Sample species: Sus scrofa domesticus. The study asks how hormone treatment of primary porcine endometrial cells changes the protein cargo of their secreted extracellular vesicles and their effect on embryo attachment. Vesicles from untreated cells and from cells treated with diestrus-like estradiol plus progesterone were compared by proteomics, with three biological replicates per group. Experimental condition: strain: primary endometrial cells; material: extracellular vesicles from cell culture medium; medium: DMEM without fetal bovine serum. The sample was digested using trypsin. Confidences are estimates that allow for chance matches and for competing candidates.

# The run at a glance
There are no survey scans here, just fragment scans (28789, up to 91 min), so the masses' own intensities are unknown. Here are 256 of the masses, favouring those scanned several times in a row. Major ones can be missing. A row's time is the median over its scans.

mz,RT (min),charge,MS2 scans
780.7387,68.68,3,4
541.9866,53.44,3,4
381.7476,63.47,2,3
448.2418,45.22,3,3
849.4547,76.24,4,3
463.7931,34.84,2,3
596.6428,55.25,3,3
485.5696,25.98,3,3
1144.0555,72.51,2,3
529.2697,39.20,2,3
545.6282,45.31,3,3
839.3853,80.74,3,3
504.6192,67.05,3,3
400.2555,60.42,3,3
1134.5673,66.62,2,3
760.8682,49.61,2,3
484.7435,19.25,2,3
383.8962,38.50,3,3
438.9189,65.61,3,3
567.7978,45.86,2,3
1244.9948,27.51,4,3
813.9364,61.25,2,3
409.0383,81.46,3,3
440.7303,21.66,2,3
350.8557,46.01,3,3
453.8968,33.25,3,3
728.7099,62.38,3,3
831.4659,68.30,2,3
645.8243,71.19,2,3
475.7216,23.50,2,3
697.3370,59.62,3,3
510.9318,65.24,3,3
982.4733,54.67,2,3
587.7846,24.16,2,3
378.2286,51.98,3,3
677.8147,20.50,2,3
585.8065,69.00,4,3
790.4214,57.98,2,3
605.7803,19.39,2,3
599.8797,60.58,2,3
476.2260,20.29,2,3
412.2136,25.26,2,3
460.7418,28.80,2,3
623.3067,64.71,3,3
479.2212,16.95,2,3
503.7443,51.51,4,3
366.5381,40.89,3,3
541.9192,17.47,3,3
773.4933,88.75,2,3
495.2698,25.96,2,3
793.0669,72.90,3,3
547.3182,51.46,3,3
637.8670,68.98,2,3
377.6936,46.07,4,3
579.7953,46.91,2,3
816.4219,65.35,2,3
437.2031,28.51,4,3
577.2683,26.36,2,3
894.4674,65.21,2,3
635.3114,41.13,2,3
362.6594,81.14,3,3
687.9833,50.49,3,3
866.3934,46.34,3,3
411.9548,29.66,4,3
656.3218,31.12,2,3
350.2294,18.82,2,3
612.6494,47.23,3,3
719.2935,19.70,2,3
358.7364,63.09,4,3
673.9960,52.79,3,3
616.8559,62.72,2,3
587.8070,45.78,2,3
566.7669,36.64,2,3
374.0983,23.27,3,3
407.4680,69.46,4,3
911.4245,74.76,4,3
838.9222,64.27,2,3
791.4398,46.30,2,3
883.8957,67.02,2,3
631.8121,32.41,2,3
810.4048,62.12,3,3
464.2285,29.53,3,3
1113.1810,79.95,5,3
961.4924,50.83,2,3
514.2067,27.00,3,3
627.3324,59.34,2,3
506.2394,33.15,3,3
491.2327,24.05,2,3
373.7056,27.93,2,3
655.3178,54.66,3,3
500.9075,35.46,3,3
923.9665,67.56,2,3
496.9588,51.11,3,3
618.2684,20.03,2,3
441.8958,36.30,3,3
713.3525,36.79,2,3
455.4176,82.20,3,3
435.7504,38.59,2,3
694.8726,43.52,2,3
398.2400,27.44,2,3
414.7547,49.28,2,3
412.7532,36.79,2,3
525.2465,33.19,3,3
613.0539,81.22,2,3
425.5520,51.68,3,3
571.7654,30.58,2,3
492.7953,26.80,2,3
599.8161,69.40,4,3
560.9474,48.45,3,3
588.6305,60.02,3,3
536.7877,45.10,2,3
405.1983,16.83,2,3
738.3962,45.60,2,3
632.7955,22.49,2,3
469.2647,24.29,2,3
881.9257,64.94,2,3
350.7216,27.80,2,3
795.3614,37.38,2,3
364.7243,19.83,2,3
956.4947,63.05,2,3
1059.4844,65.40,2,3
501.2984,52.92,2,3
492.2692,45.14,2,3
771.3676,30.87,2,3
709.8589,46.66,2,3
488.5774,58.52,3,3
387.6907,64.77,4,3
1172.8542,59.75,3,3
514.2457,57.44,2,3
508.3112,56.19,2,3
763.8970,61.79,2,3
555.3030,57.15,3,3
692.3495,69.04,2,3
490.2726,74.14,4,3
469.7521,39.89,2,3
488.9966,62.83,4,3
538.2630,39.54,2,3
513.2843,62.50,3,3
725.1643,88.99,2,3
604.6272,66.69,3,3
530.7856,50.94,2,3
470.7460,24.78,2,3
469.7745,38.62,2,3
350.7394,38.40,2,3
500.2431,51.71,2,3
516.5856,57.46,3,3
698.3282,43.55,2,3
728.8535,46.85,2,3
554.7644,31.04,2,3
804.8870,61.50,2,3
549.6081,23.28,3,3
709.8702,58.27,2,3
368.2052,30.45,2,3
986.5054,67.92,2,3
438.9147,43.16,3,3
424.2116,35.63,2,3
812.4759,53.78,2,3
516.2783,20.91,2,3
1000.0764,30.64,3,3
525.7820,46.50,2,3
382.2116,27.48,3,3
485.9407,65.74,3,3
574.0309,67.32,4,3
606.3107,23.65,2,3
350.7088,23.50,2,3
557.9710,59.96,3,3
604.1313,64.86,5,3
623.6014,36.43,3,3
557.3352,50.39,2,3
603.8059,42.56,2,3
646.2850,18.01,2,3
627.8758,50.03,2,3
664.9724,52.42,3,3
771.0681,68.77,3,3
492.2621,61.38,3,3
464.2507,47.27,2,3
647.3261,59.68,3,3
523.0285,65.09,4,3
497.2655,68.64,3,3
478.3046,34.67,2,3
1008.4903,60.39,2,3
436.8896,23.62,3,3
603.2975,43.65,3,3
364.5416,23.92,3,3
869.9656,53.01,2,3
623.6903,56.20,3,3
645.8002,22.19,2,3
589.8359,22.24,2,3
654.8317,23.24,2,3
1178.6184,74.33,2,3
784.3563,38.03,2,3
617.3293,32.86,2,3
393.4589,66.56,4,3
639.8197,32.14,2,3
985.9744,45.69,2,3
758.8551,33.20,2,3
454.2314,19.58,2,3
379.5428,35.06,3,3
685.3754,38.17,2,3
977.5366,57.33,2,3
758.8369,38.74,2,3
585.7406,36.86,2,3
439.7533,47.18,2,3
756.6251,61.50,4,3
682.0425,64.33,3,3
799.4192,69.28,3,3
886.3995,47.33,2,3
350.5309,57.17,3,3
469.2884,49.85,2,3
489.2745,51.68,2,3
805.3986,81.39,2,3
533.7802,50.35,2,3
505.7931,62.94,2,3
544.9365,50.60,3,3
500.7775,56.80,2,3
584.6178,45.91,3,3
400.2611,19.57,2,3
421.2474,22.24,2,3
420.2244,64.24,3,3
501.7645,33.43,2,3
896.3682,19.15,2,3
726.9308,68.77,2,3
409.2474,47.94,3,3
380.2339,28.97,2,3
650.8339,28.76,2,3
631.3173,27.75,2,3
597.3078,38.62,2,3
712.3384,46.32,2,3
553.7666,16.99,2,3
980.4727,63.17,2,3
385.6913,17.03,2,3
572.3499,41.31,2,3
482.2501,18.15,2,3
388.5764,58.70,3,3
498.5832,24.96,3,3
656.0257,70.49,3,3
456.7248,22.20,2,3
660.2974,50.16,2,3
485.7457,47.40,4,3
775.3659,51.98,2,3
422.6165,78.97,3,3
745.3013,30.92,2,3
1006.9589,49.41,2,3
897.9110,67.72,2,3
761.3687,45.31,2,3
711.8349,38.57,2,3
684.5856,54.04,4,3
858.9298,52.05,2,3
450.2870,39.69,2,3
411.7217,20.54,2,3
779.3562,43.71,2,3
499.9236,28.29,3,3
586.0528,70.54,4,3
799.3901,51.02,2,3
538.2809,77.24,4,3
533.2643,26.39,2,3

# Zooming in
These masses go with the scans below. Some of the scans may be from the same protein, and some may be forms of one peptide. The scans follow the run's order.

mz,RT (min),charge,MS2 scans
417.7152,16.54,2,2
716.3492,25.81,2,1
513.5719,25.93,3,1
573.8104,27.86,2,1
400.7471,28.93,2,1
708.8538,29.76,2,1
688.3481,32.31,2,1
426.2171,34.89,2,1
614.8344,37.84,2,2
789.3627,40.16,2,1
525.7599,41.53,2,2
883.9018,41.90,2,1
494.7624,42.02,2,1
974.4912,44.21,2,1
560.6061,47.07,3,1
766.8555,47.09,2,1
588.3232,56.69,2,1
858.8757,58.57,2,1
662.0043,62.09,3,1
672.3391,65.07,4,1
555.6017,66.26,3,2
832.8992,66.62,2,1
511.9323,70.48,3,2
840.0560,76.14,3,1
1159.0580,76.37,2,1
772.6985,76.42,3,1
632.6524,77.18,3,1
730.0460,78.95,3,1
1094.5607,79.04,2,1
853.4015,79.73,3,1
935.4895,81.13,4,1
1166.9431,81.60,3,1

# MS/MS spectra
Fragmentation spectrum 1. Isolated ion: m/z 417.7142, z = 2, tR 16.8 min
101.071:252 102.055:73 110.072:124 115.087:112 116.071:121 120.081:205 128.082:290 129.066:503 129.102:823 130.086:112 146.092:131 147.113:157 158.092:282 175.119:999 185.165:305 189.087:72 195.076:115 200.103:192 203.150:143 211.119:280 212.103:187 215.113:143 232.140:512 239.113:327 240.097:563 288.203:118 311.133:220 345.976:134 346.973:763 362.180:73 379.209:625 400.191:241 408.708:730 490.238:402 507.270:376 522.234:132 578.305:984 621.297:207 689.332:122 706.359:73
Marked peaks:
101.071: a1
120.081: Imm-F
158.092: y1-NH3
175.119: y1
200.103: internal-QA
215.113: y2-NH3
232.140: y2
239.113: b2-H2O
240.097: b2-NH3
311.133: b3-NH3
362.180: y3-NH3
379.209: y3
408.708: parent-H2O 2+
490.238: y4-NH3
507.270: y4
578.305: y5
689.332: y6-NH3
706.359: y6
Top hit: QQAQFGR
Estimated probability: 99%
Alternatives: none

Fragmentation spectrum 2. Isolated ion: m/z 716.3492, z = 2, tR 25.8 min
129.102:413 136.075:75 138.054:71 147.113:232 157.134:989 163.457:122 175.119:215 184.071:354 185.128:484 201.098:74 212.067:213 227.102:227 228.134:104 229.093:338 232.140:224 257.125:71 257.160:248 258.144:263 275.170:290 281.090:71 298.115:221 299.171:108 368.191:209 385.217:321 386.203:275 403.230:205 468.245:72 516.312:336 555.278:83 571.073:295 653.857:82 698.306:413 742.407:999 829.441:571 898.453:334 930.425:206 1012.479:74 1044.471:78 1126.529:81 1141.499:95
Marked peaks:
129.102: y1-H2O
147.113: y1
157.134: a2
185.128: b2
227.102: internal-PE
228.134: internal-LN
257.125: internal-QQ
257.160: y2-H2O
258.144: y2-NH3
275.170: y2
299.171: b3
385.217: y3-H2O
386.203: y3-NH3
403.230: y3
468.245: internal-PELQ
516.312: y4
742.407: y6
829.441: y7
Top hit: ALNEC[+71.0371]SPELQQK picked at isotope +1
Estimated probability: 90%
Alternatives: none

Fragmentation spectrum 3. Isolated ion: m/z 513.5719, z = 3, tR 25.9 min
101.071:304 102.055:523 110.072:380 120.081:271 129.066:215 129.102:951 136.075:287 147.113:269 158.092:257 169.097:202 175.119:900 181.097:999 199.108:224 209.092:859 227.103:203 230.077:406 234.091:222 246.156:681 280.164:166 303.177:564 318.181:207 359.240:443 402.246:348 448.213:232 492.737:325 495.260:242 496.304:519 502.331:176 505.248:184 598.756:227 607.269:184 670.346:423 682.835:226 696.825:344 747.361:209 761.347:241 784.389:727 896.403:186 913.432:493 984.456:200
Marked peaks:
102.055: a1
110.072: Imm-H
158.092: y1-NH3
175.119: y1
199.108: a2
209.092: b2-H2O
227.103: b2
230.077: internal-DN
246.156: y2
359.240: y3
448.213: y7-H2O 2+
492.737: y8 2+
496.304: y4
598.756: y10-NH3 2+
607.269: y10 2+
670.346: y5
696.825: y12-NH3 2+
784.389: y6
896.403: y7-NH3
913.432: y7
Top hit: EPVDNAENC[+71.0371]HLAR
Estimated probability: 90%
Alternatives: none

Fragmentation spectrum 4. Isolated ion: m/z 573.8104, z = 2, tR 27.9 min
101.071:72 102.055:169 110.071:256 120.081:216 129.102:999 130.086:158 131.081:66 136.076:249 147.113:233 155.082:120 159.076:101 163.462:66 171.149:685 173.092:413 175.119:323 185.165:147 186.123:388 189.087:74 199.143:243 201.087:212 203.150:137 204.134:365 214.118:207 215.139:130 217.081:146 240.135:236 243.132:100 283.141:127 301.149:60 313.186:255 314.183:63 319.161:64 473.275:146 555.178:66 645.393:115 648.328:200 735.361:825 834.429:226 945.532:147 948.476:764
Marked peaks:
102.055: Imm-E
171.149: a2
175.119: y1
199.143: b2
283.141: internal-NVS-H2O
301.149: internal-NVS
313.186: b3
314.183: y3-NH3
648.328: y6
735.361: y7
834.429: y8
948.476: y9
Top hit: VVNVSSTEGVR
Estimated probability: 99%
Alternatives: none

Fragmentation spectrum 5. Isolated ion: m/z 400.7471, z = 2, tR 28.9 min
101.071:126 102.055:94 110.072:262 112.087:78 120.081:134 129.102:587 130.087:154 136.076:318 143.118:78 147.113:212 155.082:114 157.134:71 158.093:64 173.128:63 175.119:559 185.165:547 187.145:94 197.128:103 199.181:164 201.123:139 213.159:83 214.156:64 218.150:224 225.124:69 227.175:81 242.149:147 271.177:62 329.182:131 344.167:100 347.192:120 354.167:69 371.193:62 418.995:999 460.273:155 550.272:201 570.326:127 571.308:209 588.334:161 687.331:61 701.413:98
Marked peaks:
101.071: Imm-Q
102.055: Imm-E
129.102: y1-H2O
130.087: y1-NH3
147.113: y1
185.165: a2
201.123: y2-NH3
213.159: b2
218.150: y2
329.182: y3-H2O
347.192: y3
371.193: internal-QLE
460.273: y4
570.326: y5-H2O
571.308: y5-NH3
588.334: y5
701.413: y6
Top hit: VIQLEAK
Estimated probability: 99%
Alternatives: none

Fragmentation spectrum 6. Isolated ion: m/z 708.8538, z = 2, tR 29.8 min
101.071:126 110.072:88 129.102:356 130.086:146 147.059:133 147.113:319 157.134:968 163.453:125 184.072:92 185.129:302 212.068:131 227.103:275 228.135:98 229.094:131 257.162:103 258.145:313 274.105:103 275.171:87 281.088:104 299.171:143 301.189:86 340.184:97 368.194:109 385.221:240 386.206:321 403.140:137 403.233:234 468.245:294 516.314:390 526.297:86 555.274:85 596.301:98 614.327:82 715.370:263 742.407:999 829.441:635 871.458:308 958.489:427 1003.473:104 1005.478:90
Marked peaks:
101.071: Imm-Q
129.102: y1-H2O
130.086: y1-NH3
147.113: y1
157.134: a2
185.129: b2
227.103: internal-PE
228.135: internal-LN
229.094: internal-NN
257.162: y2-H2O
258.145: y2-NH3
275.171: y2
299.171: b3
340.184: internal-PEL
385.221: y3-H2O
386.206: y3-NH3
403.140: internal-NNC[+71.0371]
403.233: y3
468.245: internal-PELQ
516.314: y4
596.301: internal-PELQQ
742.407: y6
829.441: y7
Top hit: ALNNC[+71.0371]SPELQQK picked at isotope +1
Estimated probability: 90%
Alternatives: none

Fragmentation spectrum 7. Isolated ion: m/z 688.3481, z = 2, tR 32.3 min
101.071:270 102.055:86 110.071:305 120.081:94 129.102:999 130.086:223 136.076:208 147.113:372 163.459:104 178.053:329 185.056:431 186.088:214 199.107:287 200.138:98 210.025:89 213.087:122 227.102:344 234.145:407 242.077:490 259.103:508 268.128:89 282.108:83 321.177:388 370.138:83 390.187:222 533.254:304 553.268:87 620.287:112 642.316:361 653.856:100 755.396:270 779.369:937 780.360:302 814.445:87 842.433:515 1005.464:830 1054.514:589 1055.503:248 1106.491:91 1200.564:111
Marked peaks:
102.055: Imm-E
129.102: y1-H2O
130.086: y1-NH3
147.113: y1
200.138: a2
234.145: y2
321.177: y3
533.254: y5
620.287: y6
642.316: b5
755.396: b6
814.445: a7
842.433: b7
1054.514: b9
Top hit: NLREEISPDSSK picked at isotope +1
Estimated probability: 99%
Alternatives: none

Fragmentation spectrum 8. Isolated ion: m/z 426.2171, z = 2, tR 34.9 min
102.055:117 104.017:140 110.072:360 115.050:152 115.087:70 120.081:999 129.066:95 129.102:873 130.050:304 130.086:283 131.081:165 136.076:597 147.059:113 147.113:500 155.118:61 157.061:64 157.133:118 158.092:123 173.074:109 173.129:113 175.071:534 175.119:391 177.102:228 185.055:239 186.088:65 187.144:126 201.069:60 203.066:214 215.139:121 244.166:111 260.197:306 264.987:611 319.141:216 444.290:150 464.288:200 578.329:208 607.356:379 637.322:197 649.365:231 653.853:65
Marked peaks:
120.081: Imm-F
129.102: y1-H2O
130.086: y1-NH3
147.113: y1
175.071: a2
185.055: b2-H2O
203.066: b2
260.197: y2
319.141: internal-NGF
464.288: y4
578.329: y5
649.365: y6
Top hit: DSANGFLK
Estimated probability: 99%
Alternatives: none

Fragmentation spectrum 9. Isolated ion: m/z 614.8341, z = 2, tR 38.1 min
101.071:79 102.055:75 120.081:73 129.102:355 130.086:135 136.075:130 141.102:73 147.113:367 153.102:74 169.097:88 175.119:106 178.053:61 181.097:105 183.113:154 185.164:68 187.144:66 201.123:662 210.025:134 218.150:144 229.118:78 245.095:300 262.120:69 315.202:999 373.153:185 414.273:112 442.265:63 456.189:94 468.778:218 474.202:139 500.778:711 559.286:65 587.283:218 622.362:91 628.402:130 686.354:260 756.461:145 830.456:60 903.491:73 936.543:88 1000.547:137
Marked peaks:
101.071: Imm-Q
102.055: a1
129.102: y1-H2O
130.086: y1-NH3
141.102: internal-PA-CO
147.113: y1
169.097: internal-PA
201.123: a2
218.150: y2
229.118: b2
245.095: internal-PM[+15.9949]
315.202: y3
373.153: internal-PM[+15.9949]Q
414.273: y4
442.265: internal-QTLV
468.778: y9-CH4SO 2+
474.202: internal-PM[+15.9949]QT
500.778: y9 2+
587.283: internal-PM[+15.9949]QTL
628.402: y6
686.354: internal-PM[+15.9949]QTLV
756.461: y7
903.491: y8
1000.547: y9
Top hit: EVPM[+15.9949]QTLVPAK
Estimated probability: 99%
Alternatives: none

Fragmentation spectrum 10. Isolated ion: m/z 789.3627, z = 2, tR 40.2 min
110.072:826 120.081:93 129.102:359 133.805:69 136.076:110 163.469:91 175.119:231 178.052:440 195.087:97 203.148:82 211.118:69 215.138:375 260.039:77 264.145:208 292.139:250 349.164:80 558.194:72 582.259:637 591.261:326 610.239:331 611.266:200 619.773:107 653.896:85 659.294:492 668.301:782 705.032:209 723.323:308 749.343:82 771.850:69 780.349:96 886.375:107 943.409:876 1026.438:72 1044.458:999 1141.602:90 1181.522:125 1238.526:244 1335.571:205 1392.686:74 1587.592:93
Marked peaks:
110.072: Imm-H
136.076: Imm-Y
175.119: y1
195.087: internal-GH
215.138: a2
292.139: internal-PGH
349.164: y2
582.259: y9-H2O 2+
591.261: y9 2+
610.239: y4
611.266: y10-NH3 2+
619.773: y10 2+
659.294: y11-H2O 2+
668.301: y11 2+
723.323: y5
780.349: parent-H2O 2+
886.375: y6
943.409: y7
1026.438: y8-H2O
1044.458: y8
1181.522: y9
1238.526: y10
1335.571: y11
Top hit: ELPGHTGYLSC[+71.0371]C[+71.0371]R
Estimated probability: 90%
Alternatives: none

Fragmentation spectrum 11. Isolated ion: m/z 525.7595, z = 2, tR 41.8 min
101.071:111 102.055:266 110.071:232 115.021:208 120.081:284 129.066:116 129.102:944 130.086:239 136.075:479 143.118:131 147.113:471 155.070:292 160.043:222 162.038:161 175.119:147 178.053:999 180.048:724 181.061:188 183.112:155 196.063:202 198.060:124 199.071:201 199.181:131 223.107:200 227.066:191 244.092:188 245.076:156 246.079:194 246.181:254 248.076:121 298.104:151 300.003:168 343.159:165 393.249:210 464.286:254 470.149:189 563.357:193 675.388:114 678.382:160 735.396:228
Marked peaks:
102.055: a1
120.081: Imm-F
129.102: y1-H2O
130.086: y1-NH3
147.113: y1
227.066: b2-H2O
244.092: internal-DAG
245.076: b2
246.181: y2
298.104: b3-H2O
343.159: internal-AGDV
393.249: y3
464.286: y4
470.149: b5-H2O
563.357: y5
678.382: y6
735.396: y7
Top hit: EDAGDVAFVK
Estimated probability: 99%
Alternatives: none

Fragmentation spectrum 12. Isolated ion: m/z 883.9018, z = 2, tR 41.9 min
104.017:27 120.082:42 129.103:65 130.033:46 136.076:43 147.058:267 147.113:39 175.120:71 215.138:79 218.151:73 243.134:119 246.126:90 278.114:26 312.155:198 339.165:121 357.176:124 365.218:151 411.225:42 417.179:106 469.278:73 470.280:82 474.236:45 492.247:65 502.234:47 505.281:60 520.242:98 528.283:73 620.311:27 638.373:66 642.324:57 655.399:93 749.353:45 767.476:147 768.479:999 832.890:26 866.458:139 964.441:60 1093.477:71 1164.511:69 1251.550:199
Marked peaks:
129.103: y1-H2O
147.113: y1
215.138: a2
218.151: y2
243.134: b2
417.179: b3
505.281: y4
620.311: y5
749.353: y6
964.441: y8
1093.477: y9
1164.511: y10
1251.550: y11
Top hit: IEC[+71.0371]VSAENTEDC[+71.0371]IAK
Estimated probability: 90%
Alternatives: none

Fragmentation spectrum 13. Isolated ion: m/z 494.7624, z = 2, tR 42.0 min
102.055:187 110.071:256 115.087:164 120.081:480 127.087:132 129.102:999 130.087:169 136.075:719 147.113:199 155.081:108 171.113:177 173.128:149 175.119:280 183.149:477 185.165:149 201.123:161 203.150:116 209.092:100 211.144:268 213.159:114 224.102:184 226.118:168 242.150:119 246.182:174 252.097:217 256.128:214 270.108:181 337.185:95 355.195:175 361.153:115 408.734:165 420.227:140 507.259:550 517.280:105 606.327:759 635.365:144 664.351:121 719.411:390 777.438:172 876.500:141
Marked peaks:
129.102: y1-H2O
130.087: y1-NH3
147.113: y1
246.182: y2
252.097: b3-H2O
270.108: b3
361.153: internal-VSC[+71.0371]
408.734: y7 2+
420.227: y3
507.259: y4
606.327: y5
719.411: y6
Top hit: N[+0.9840]GPLVSC[+71.0371]VK
Estimated probability: 90%
Alternatives: none

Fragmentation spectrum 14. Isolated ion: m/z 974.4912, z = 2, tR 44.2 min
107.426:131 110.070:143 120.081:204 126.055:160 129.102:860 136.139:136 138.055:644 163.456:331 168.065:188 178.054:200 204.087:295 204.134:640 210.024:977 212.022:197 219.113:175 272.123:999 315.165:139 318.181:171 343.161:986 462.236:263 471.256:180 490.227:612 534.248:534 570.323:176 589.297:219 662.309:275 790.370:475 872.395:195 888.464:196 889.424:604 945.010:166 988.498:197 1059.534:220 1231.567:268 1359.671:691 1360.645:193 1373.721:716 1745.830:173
Marked peaks:
120.081: Imm-F
129.102: y1-H2O
204.134: y2
219.113: internal-AF
272.123: b3
315.165: a4
318.181: internal-VAF
343.161: b4
462.236: a5
471.256: internal-VKDQ
490.227: b5
534.248: y5
589.297: b6
662.309: y6
790.370: y7
872.395: y8-NH3
888.464: y16 2+
889.424: y8
988.498: y9
1059.534: b10
1231.567: y11
1359.671: y12
Top hit: GDVAFVKDQVVQQNTDGK
Estimated probability: 99%
Alternatives: none

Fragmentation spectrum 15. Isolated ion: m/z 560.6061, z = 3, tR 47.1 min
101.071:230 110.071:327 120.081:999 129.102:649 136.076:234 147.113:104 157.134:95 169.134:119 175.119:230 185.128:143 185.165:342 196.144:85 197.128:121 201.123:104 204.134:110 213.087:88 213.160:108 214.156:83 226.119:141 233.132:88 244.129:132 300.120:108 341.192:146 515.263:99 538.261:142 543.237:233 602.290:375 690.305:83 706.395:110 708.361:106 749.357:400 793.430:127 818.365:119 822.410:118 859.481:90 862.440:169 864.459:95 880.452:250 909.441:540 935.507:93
Marked peaks:
101.071: Imm-Q
110.071: Imm-H
120.081: Imm-F
129.102: y1-H2O
147.113: y1
204.134: y2
213.087: internal-PD
226.119: b2-H2O
244.129: b2
300.120: internal-SPD
341.192: y3
515.263: y5
543.237: b5
602.290: y6
690.305: b6
749.357: y7
818.365: b7
862.440: y8
Top hit: DKSPDFQLFSSSHGK
Estimated probability: 99%
Alternatives: none

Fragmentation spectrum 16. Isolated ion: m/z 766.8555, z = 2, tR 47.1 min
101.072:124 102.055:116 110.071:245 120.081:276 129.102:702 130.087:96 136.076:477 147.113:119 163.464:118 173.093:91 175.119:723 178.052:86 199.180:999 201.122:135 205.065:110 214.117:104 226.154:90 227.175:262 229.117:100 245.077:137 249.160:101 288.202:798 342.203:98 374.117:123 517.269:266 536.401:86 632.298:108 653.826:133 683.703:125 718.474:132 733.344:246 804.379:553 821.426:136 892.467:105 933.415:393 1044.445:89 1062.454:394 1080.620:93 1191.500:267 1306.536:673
Marked peaks:
102.055: Imm-E
173.093: internal-AT
175.119: y1
199.180: a2
201.122: internal-LD-CO
227.175: b2
229.117: internal-LD
245.077: internal-DE
288.202: y2
342.203: b3
374.117: internal-DEE
517.269: y4
632.298: y5
733.344: y6
804.379: y7
933.415: y8
1044.445: y9-H2O
1062.454: y9
1191.500: y10
1306.536: y11
Top hit: LLDEEEATDNDLR
Estimated probability: 99%
Alternatives: none

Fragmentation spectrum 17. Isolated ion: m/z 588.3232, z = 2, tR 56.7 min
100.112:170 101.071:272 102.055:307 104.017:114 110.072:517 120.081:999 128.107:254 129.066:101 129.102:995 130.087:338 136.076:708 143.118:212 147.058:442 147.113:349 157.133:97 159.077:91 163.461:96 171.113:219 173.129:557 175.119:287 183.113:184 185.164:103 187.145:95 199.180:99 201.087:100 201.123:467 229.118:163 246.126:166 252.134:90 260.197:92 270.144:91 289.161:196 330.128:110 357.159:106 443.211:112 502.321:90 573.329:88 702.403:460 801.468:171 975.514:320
Marked peaks:
102.055: Imm-E
129.102: y1-H2O
130.087: y1-NH3
147.113: y1
173.129: a2
183.113: b2-H2O
201.123: b2
260.197: y2
330.128: internal-AEE
357.159: b3-H2O
443.211: internal-AEEL
502.321: y4
702.403: y6
801.468: y7
975.514: y8
Top hit: VTC[+71.0371]VAEELLK
Estimated probability: 90%
Alternatives: none

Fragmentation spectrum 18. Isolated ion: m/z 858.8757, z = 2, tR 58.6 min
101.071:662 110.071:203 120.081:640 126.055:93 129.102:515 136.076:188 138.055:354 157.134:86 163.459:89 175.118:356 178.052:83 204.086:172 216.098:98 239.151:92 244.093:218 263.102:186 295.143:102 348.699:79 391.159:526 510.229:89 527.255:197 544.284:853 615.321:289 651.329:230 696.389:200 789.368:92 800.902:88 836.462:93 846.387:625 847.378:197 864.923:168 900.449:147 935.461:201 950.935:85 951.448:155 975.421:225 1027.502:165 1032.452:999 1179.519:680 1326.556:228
Marked peaks:
101.071: Imm-Q
120.081: Imm-F
175.118: y1
216.098: internal-SQ
244.093: internal-DQ
263.102: b2
295.143: internal-FF
391.159: b3
527.255: y5-NH3
544.284: y5
615.321: y6
789.368: y7
846.387: y8
975.421: y9
1032.452: y10
1179.519: y11
Top hit: FDQFFGEGC[+71.0371]APGSQR
Estimated probability: 90%
Alternatives: none

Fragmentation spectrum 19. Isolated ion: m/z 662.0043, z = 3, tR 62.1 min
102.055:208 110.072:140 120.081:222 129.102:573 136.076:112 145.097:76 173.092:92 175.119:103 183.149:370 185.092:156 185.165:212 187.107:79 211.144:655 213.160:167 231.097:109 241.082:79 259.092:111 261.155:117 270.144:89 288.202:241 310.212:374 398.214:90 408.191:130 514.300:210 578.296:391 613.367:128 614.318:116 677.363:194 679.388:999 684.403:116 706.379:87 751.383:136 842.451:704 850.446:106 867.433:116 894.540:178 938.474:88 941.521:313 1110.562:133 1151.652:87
Marked peaks:
102.055: Imm-E
120.081: Imm-F
129.102: y1-H2O
261.155: y2
408.191: y3
514.300: y5-CH4SO
578.296: y5
613.367: y6-CH4SO
677.363: y6
706.379: b6
Top hit: FKSETITEEELVGLM[+15.9949]NK
Estimated probability: 90%
Alternatives: none

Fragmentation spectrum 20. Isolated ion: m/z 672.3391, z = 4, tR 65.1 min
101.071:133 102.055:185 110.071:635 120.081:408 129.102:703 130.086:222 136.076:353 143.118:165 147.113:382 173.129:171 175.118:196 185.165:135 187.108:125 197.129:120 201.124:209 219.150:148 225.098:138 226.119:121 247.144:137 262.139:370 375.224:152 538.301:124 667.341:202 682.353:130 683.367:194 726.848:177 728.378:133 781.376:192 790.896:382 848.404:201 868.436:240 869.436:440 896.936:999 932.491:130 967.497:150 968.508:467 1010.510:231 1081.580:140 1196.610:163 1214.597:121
Marked peaks:
101.071: Imm-Q
102.055: Imm-E
110.071: Imm-H
136.076: Imm-Y
175.118: y1
225.098: b2
538.301: b5
667.341: b6
726.848: y11 2+
781.376: b7
790.896: y12 2+
848.404: y13 2+
896.936: y14 2+
1010.510: y16 2+
Top hit: HSTVLENLPDKADRDQYELLC[+71.0371]R
Estimated probability: 90%
Alternatives: none

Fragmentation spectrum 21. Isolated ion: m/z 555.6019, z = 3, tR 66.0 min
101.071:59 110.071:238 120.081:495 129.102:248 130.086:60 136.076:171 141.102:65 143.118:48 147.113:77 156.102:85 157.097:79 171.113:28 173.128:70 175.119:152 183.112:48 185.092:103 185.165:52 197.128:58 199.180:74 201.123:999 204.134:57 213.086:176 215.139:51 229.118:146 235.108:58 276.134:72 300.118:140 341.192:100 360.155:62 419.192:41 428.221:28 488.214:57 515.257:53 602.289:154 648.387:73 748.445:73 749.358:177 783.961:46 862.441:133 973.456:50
Marked peaks:
101.071: Imm-Q
110.071: Imm-H
120.081: Imm-F
129.102: y1-H2O
130.086: y1-NH3
147.113: y1
157.097: internal-SP-CO
185.092: internal-SP
201.123: a2
204.134: y2
213.086: internal-PD
229.118: b2
235.108: internal-FS
276.134: internal-FQ
300.118: internal-SPD
341.192: y3
360.155: internal-PDF
428.221: y4
488.214: internal-PDFQ
515.257: y5
602.289: y6
749.358: y7
862.441: y8
Top hit: DISPDFQLFSSSHGK
Estimated probability: 99%
Alternatives: none

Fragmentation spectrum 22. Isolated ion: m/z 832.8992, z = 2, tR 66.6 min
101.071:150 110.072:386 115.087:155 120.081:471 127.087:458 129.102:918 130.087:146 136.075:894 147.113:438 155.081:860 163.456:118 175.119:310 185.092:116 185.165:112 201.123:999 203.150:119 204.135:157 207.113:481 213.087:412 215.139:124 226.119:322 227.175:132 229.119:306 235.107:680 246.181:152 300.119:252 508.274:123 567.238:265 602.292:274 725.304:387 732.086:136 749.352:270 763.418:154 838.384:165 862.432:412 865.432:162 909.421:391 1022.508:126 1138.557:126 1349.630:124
Same neutral mass as scan 21, in a different charge state. Recurring here: scan 21's b2, y1, y2, y6, y7 and y8.
Marked peaks:
101.071: Imm-Q
110.072: Imm-H
120.081: Imm-F
129.102: y1-H2O
130.087: y1-NH3
147.113: y1
201.123: a2
204.135: y2
229.119: b2
300.119: internal-SPD
602.292: y6
749.352: y7
862.432: y8
1349.630: y12
Top hit: DISPDFQLFSSSHGK
Estimated probability: 99%
Alternatives: none

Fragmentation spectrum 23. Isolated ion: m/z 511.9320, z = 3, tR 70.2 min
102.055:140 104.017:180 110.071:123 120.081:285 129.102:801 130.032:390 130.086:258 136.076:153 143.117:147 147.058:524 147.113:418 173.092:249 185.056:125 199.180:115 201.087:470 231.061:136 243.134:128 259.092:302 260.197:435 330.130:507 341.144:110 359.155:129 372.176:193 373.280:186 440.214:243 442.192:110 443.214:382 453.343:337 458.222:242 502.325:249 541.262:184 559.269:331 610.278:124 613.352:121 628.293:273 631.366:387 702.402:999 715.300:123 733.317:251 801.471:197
Relative to scan 17, this peptide measures about 358.14 Da heavier. Recurring here: scan 17's y1, y2, y4, y6 and y7. Moved by the same mass: that scan's b2 to 559.269 (b5 here).
Marked peaks:
102.055: Imm-E
129.102: y1-H2O
130.086: y1-NH3
147.113: y1
173.092: internal-AE-CO
201.087: internal-AE
231.061: b2
243.134: internal-EL
259.092: internal-EE
260.197: y2
330.130: internal-AEE
341.144: b3-H2O
359.155: b3
372.176: internal-EEL
373.280: y3
440.214: b4-H2O
443.214: b8-H2O 2+
458.222: b4
502.325: y4
541.262: b5-H2O
559.269: b5
613.352: y5-H2O
631.366: y5
702.402: y6
715.300: b6-H2O
733.317: b6
801.471: y7
Top hit: DDKVTC[+71.0371]VAEELLK
Estimated probability: 90%
Alternatives: none

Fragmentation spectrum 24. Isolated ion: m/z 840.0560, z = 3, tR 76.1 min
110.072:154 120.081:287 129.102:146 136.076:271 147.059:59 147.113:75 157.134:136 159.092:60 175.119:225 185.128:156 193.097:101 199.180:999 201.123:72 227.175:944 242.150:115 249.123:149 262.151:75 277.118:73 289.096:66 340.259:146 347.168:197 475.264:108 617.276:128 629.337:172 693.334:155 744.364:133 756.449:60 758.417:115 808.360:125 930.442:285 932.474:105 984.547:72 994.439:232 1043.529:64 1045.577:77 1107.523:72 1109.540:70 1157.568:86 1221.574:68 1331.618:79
Marked peaks:
120.081: Imm-F
136.076: Imm-Y
157.134: internal-LA-CO
159.092: Imm-W
175.119: y1
185.128: internal-LA
199.180: a2
227.175: b2
242.150: internal-LAG
289.096: internal-NC[+71.0371]
340.259: b3
347.168: y3
475.264: y4
629.337: y6-CH4SO
693.334: y6
744.364: y7-CH4SO
808.360: y7
930.442: y8-CH4SO
994.439: y8
1043.529: y9-CH4SO
1107.523: y9
1157.568: y10-CH4SO
1221.574: y10
1331.618: y11-CH4SO
Top hit: LLLAGYDDFNC[+71.0371]NIWDAM[+15.9949]KGDR picked at isotope +1
Estimated probability: 80%
Alternatives: LLLAGYDDFN[+0.9840]C[+71.0371]NIWDAM[+15.9949]KGDR 5%
Deamidation and a 13C precursor both add about 1 Da.

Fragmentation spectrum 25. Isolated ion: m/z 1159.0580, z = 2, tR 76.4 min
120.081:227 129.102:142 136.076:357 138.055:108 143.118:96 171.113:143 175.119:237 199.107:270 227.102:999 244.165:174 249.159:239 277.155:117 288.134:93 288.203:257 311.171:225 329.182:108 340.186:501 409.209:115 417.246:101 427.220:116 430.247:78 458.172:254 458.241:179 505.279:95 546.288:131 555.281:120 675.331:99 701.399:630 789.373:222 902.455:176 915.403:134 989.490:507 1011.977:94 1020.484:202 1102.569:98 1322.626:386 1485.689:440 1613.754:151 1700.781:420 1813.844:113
Marked peaks:
120.081: Imm-F
129.102: y1-H2O
143.118: a2
171.113: b2
244.165: y2
311.171: b4-H2O
329.182: b4
458.172: internal-PC[+71.0371]AD
458.241: b5-H2O
505.279: y4
701.399: y6
Top hit: AVASFFSSSC[+71.0371]VPC[+71.0371]ADPVNFPK picked at isotope +2
Estimated probability: 85%
Alternatives: none

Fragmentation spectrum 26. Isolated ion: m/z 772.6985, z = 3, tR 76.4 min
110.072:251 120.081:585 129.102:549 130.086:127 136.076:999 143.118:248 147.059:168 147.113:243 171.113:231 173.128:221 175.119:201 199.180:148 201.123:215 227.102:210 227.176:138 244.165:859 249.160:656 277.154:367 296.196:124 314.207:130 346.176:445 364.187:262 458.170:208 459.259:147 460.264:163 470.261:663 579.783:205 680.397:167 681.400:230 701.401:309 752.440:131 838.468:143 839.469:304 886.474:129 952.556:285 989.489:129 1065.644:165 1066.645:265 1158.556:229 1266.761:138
Marked peaks:
120.081: Imm-F
129.102: y1-H2O
130.086: y1-NH3
143.118: a2
147.113: y1
171.113: b2
244.165: y2
458.170: internal-PC[+71.0371]AD
579.783: y10 2+
701.401: y6
1158.556: y10
Top hit: AVASFFSSSC[+71.0371]VPC[+71.0371]ADPVNFPK picked at isotope +1
Estimated probability: 80%
Alternatives: none

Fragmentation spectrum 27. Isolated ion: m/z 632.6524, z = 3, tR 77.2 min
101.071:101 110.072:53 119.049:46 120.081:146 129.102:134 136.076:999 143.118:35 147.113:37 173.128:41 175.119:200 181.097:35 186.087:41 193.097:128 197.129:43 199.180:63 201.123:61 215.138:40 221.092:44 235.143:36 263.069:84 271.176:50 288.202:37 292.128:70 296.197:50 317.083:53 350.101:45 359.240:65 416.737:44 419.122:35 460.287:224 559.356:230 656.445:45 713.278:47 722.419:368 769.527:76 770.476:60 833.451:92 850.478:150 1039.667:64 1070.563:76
Marked peaks:
101.071: Imm-Q
136.076: Imm-Y
173.128: internal-SL-CO
175.119: y1
193.097: internal-GY-CO
201.123: internal-SL
221.092: internal-GY
263.069: b2
271.176: y2-NH3
288.202: y2
292.128: internal-YQ
350.101: b3
359.240: y3
416.737: y7-H2O 2+
419.122: b4-H2O
460.287: y4
559.356: y5
713.278: b6
722.419: y6
833.451: y7-NH3
850.478: y7
1070.563: y9
Top hit: M[+15.9949]DSSLYLGYQYVTALR
Estimated probability: 90%
Alternatives: none

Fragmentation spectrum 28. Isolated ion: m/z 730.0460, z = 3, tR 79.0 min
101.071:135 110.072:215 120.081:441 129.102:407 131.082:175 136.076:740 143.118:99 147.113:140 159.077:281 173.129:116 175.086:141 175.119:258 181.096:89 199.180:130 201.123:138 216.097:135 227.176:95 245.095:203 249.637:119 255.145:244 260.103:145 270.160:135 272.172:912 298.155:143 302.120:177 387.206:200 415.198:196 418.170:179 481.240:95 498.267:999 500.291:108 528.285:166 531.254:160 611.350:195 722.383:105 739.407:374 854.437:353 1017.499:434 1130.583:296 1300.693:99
Marked peaks:
101.071: Imm-Q
131.082: a2
136.076: Imm-Y
159.077: b2
175.119: y1
199.180: internal-II-CO
216.097: b3
227.176: internal-II
245.095: internal-PM[+15.9949]
249.637: y4 2+
255.145: y2-NH3
260.103: internal-GW[+15.9949]
272.172: y2
415.198: internal-IPM[+15.9949]G
418.170: b4
481.240: y4-NH3
498.267: y4
528.285: internal-PM[+15.9949]GLL
531.254: b5
611.350: y5
722.383: y6-NH3
739.407: y6
854.437: y7
1017.499: y8
1130.583: y9
1300.693: y11
Top hit: SAGW[+15.9949]IIPM[+15.9949]GLLYDQLPEPR
Estimated probability: 85%
Alternatives: none

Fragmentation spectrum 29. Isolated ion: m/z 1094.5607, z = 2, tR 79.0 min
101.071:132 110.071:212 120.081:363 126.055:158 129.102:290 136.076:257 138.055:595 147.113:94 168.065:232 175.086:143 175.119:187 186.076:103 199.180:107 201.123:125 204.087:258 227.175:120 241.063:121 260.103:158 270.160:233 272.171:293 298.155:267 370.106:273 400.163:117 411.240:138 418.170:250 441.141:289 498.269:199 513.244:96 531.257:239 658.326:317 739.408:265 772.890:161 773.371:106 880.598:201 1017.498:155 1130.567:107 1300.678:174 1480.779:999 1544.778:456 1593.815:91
The same neutral mass as scan 28, at another charge and at about the same time. The peaks in common include that scan's b5, y1, y2, y4, y6, y8, y9 and y11.
Marked peaks:
101.071: Imm-Q
136.076: Imm-Y
175.119: y1
272.171: y2
400.163: b4-H2O
418.170: b4
498.269: y4
513.244: b5-H2O
531.257: b5
739.408: y6
772.890: y13 2+
1017.498: y8
1130.567: y9
1300.678: y11
1480.779: y13-CH4SO
1544.778: y13
Top hit: SAGW[+15.9949]IIPM[+15.9949]GLLYDQLPEPR
Estimated probability: 70%
Alternatives: none

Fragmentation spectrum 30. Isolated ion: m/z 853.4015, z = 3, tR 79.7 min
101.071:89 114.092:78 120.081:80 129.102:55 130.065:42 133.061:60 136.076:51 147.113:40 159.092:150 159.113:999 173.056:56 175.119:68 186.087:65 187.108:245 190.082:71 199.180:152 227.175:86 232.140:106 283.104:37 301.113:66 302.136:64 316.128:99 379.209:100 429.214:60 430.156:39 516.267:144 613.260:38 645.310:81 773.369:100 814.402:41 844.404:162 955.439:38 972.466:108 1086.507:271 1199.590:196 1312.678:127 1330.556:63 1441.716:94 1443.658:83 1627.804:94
Marked peaks:
101.071: Imm-Q
120.081: Imm-F
159.092: Imm-W
159.113: a2
173.056: internal-DG
175.119: y1
186.087: internal-GQ
187.108: b2
199.180: internal-LL-CO
227.175: internal-LL
232.140: y2
301.113: internal-DGQ
302.136: b3
316.128: internal-WE
379.209: y3
429.214: internal-IWE
430.156: internal-DGQE
516.267: y4
645.310: y5
773.369: y6
814.402: y13 2+
844.404: y7
955.439: y8-NH3
972.466: y8
1086.507: y9
1199.590: y10
1312.678: y11
1441.716: y12
1627.804: y13
Top hit: SVDGQEDSIWELLNQAQEHFGR
Estimated probability: 99%
Alternatives: none

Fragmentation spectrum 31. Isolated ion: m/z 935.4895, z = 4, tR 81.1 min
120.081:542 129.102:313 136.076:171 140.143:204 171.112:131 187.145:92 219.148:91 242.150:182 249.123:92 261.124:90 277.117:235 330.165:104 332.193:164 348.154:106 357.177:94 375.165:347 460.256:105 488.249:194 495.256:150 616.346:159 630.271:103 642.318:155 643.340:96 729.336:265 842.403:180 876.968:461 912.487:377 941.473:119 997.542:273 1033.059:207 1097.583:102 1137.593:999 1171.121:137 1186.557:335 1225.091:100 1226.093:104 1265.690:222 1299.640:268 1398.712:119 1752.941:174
Marked peaks:
120.081: Imm-F
129.102: y1-H2O
136.076: Imm-Y
171.112: internal-AV
242.150: internal-AGL
249.123: internal-FE-CO
261.124: internal-PY
277.117: internal-FE
330.165: internal-TLD
332.193: y3
348.154: internal-FEA
357.177: internal-ADAV
375.165: internal-PYN
488.249: internal-PYNL
495.256: y4
616.346: internal-PYNLK
630.271: b6
642.318: y5
643.340: internal-PVVAEF
729.336: b7
842.403: y7
876.968: y15 2+
912.487: y16 2+
941.473: y8
997.542: y18 2+
1033.059: y19 2+
1097.583: y20 2+
1137.593: y10
1171.121: y21 2+
1186.557: b12
1265.690: y11
1299.640: b13
1398.712: b14
1752.941: y15
Top hit: DKEADAVTLDAGLVFEAGLAPYNLKPVVAEFYGQK
Estimated probability: 99%
Alternatives: none

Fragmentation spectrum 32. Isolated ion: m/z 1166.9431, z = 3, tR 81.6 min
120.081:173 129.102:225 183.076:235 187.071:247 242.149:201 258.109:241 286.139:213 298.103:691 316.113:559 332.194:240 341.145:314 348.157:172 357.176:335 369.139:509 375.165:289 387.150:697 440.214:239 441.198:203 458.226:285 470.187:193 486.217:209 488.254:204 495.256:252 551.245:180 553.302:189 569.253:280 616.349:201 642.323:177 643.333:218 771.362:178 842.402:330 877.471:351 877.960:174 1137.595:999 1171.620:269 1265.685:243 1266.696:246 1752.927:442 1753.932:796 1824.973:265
Marked peaks:
120.081: Imm-F
129.102: y1-H2O
183.076: b2-H2O
187.071: internal-AD
242.149: internal-AGL
258.109: internal-ADA
286.139: internal-DAV
298.103: b3-H2O
316.113: b3
332.194: y3
348.157: internal-FEA
357.176: internal-ADAV
369.139: b4-H2O
387.150: b4
458.226: a5
486.217: b5
495.256: y4
569.253: b6-H2O
642.323: y5
771.362: y6
842.402: y7
877.471: y15 2+
1137.595: y10
1171.620: y21 2+
1265.685: y11
1266.696: y11 13C
1753.932: y15
1824.973: y16
Top hit: EADAVTLDAGLVFEAGLAPYN[+0.9840]LKPVVAEFYGQK picked at isotope +2
Estimated probability: 75%
Alternatives: EADAVTLDAGLVFEAGLAPYNLKPVVAEFYGQK picked at isotope +3 10%
Deamidation and a 13C precursor both add about 1 Da.

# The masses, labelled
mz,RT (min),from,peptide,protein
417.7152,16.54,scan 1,QQAQFGR,TF
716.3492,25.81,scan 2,ALNEC[+71.0371]SPELQQK picked at isotope +1,a variant or close relative of Carbonyl reductase (NADPH) (A0A481BPQ4)
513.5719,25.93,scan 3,EPVDNAENC[+71.0371]HLAR,TF
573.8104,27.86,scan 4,VVNVSSTEGVR,a variant or close relative of Carbonyl reductase (NADPH) (A0A481BPQ4)
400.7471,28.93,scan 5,VIQLEAK,FGG
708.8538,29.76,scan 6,ALNNC[+71.0371]SPELQQK picked at isotope +1,Carbonyl reductase (NADPH) (A0A481BPQ4)
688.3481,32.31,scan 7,NLREEISPDSSK picked at isotope +1,TF
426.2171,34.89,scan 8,DSANGFLK,TF
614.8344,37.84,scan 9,EVPM[+15.9949]QTLVPAK,Prosaposin (A0A8D1VTM6)
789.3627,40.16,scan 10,ELPGHTGYLSC[+71.0371]C[+71.0371]R,Guanine nucleotide-binding protein G(I)/G(S)/G(T) subunit beta-2 (A0A480ZG01)
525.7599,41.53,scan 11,EDAGDVAFVK,TF
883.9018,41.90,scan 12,IEC[+71.0371]VSAENTEDC[+71.0371]IAK,TF
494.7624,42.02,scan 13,N[+0.9840]GPLVSC[+71.0371]VK,TF
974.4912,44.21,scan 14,GDVAFVKDQVVQQNTDGK,TF
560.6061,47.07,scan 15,DKSPDFQLFSSSHGK,TF
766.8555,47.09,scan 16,LLDEEEATDNDLR,PDCD6IP
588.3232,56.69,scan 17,VTC[+71.0371]VAEELLK,TF
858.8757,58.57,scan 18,FDQFFGEGC[+71.0371]APGSQR,TF
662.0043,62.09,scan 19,FKSETITEEELVGLM[+15.9949]NK,Carbonyl reductase (NADPH) (A0A481BPQ4)
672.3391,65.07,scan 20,HSTVLENLPDKADRDQYELLC[+71.0371]R,TF
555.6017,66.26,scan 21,DISPDFQLFSSSHGK,a variant or close relative of TF
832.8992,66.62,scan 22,DISPDFQLFSSSHGK,a variant or close relative of TF
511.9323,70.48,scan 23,DDKVTC[+71.0371]VAEELLK,TF
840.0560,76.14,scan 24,LLLAGYDDFNC[+71.0371]NIWDAM[+15.9949]KGDR picked at isotope +1 (uncertain),Guanine nucleotide-binding protein G(I)/G(S)/G(T) subunit beta-2 (A0A480ZG01)
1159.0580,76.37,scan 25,AVASFFSSSC[+71.0371]VPC[+71.0371]ADPVNFPK picked at isotope +2,TF
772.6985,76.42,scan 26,AVASFFSSSC[+71.0371]VPC[+71.0371]ADPVNFPK picked at isotope +1 (uncertain),"TF, if the peptide is right"
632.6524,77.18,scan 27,M[+15.9949]DSSLYLGYQYVTALR,TF
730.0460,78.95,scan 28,SAGW[+15.9949]IIPM[+15.9949]GLLYDQLPEPR,TF
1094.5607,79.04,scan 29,SAGW[+15.9949]IIPM[+15.9949]GLLYDQLPEPR (uncertain),"TF, if the peptide is right"
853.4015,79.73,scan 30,SVDGQEDSIWELLNQAQEHFGR,TF
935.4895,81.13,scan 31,DKEADAVTLDAGLVFEAGLAPYNLKPVVAEFYGQK,TF
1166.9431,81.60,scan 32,EADAVTLDAGLVFEAGLAPYN[+0.9840]LKPVVAEFYGQK picked at isotope +2 (uncertain),TF

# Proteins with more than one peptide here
- Scans 1, 3, 7, 8, 11, 12, 13, 14, 15, 17, 18, 20, 21, 22, 23, 25, 27, 28, 30, 31 and 32: 20 peptides of Serotransferrin (TF, P09571) or of its close relatives. Scans 26 and 29 may belong here too.
- Scans 2, 4, 6 and 19: 4 peptides of Carbonyl reductase (NADPH) (A0A481BPQ4) or of its close relatives.
- Scans 10 and 24: 2 peptides of Guanine nucleotide-binding protein G(I)/G(S)/G(T) subunit beta-2 (A0A480ZG01). These scans cover residues 180-192 and 326-346 of its 382 residues.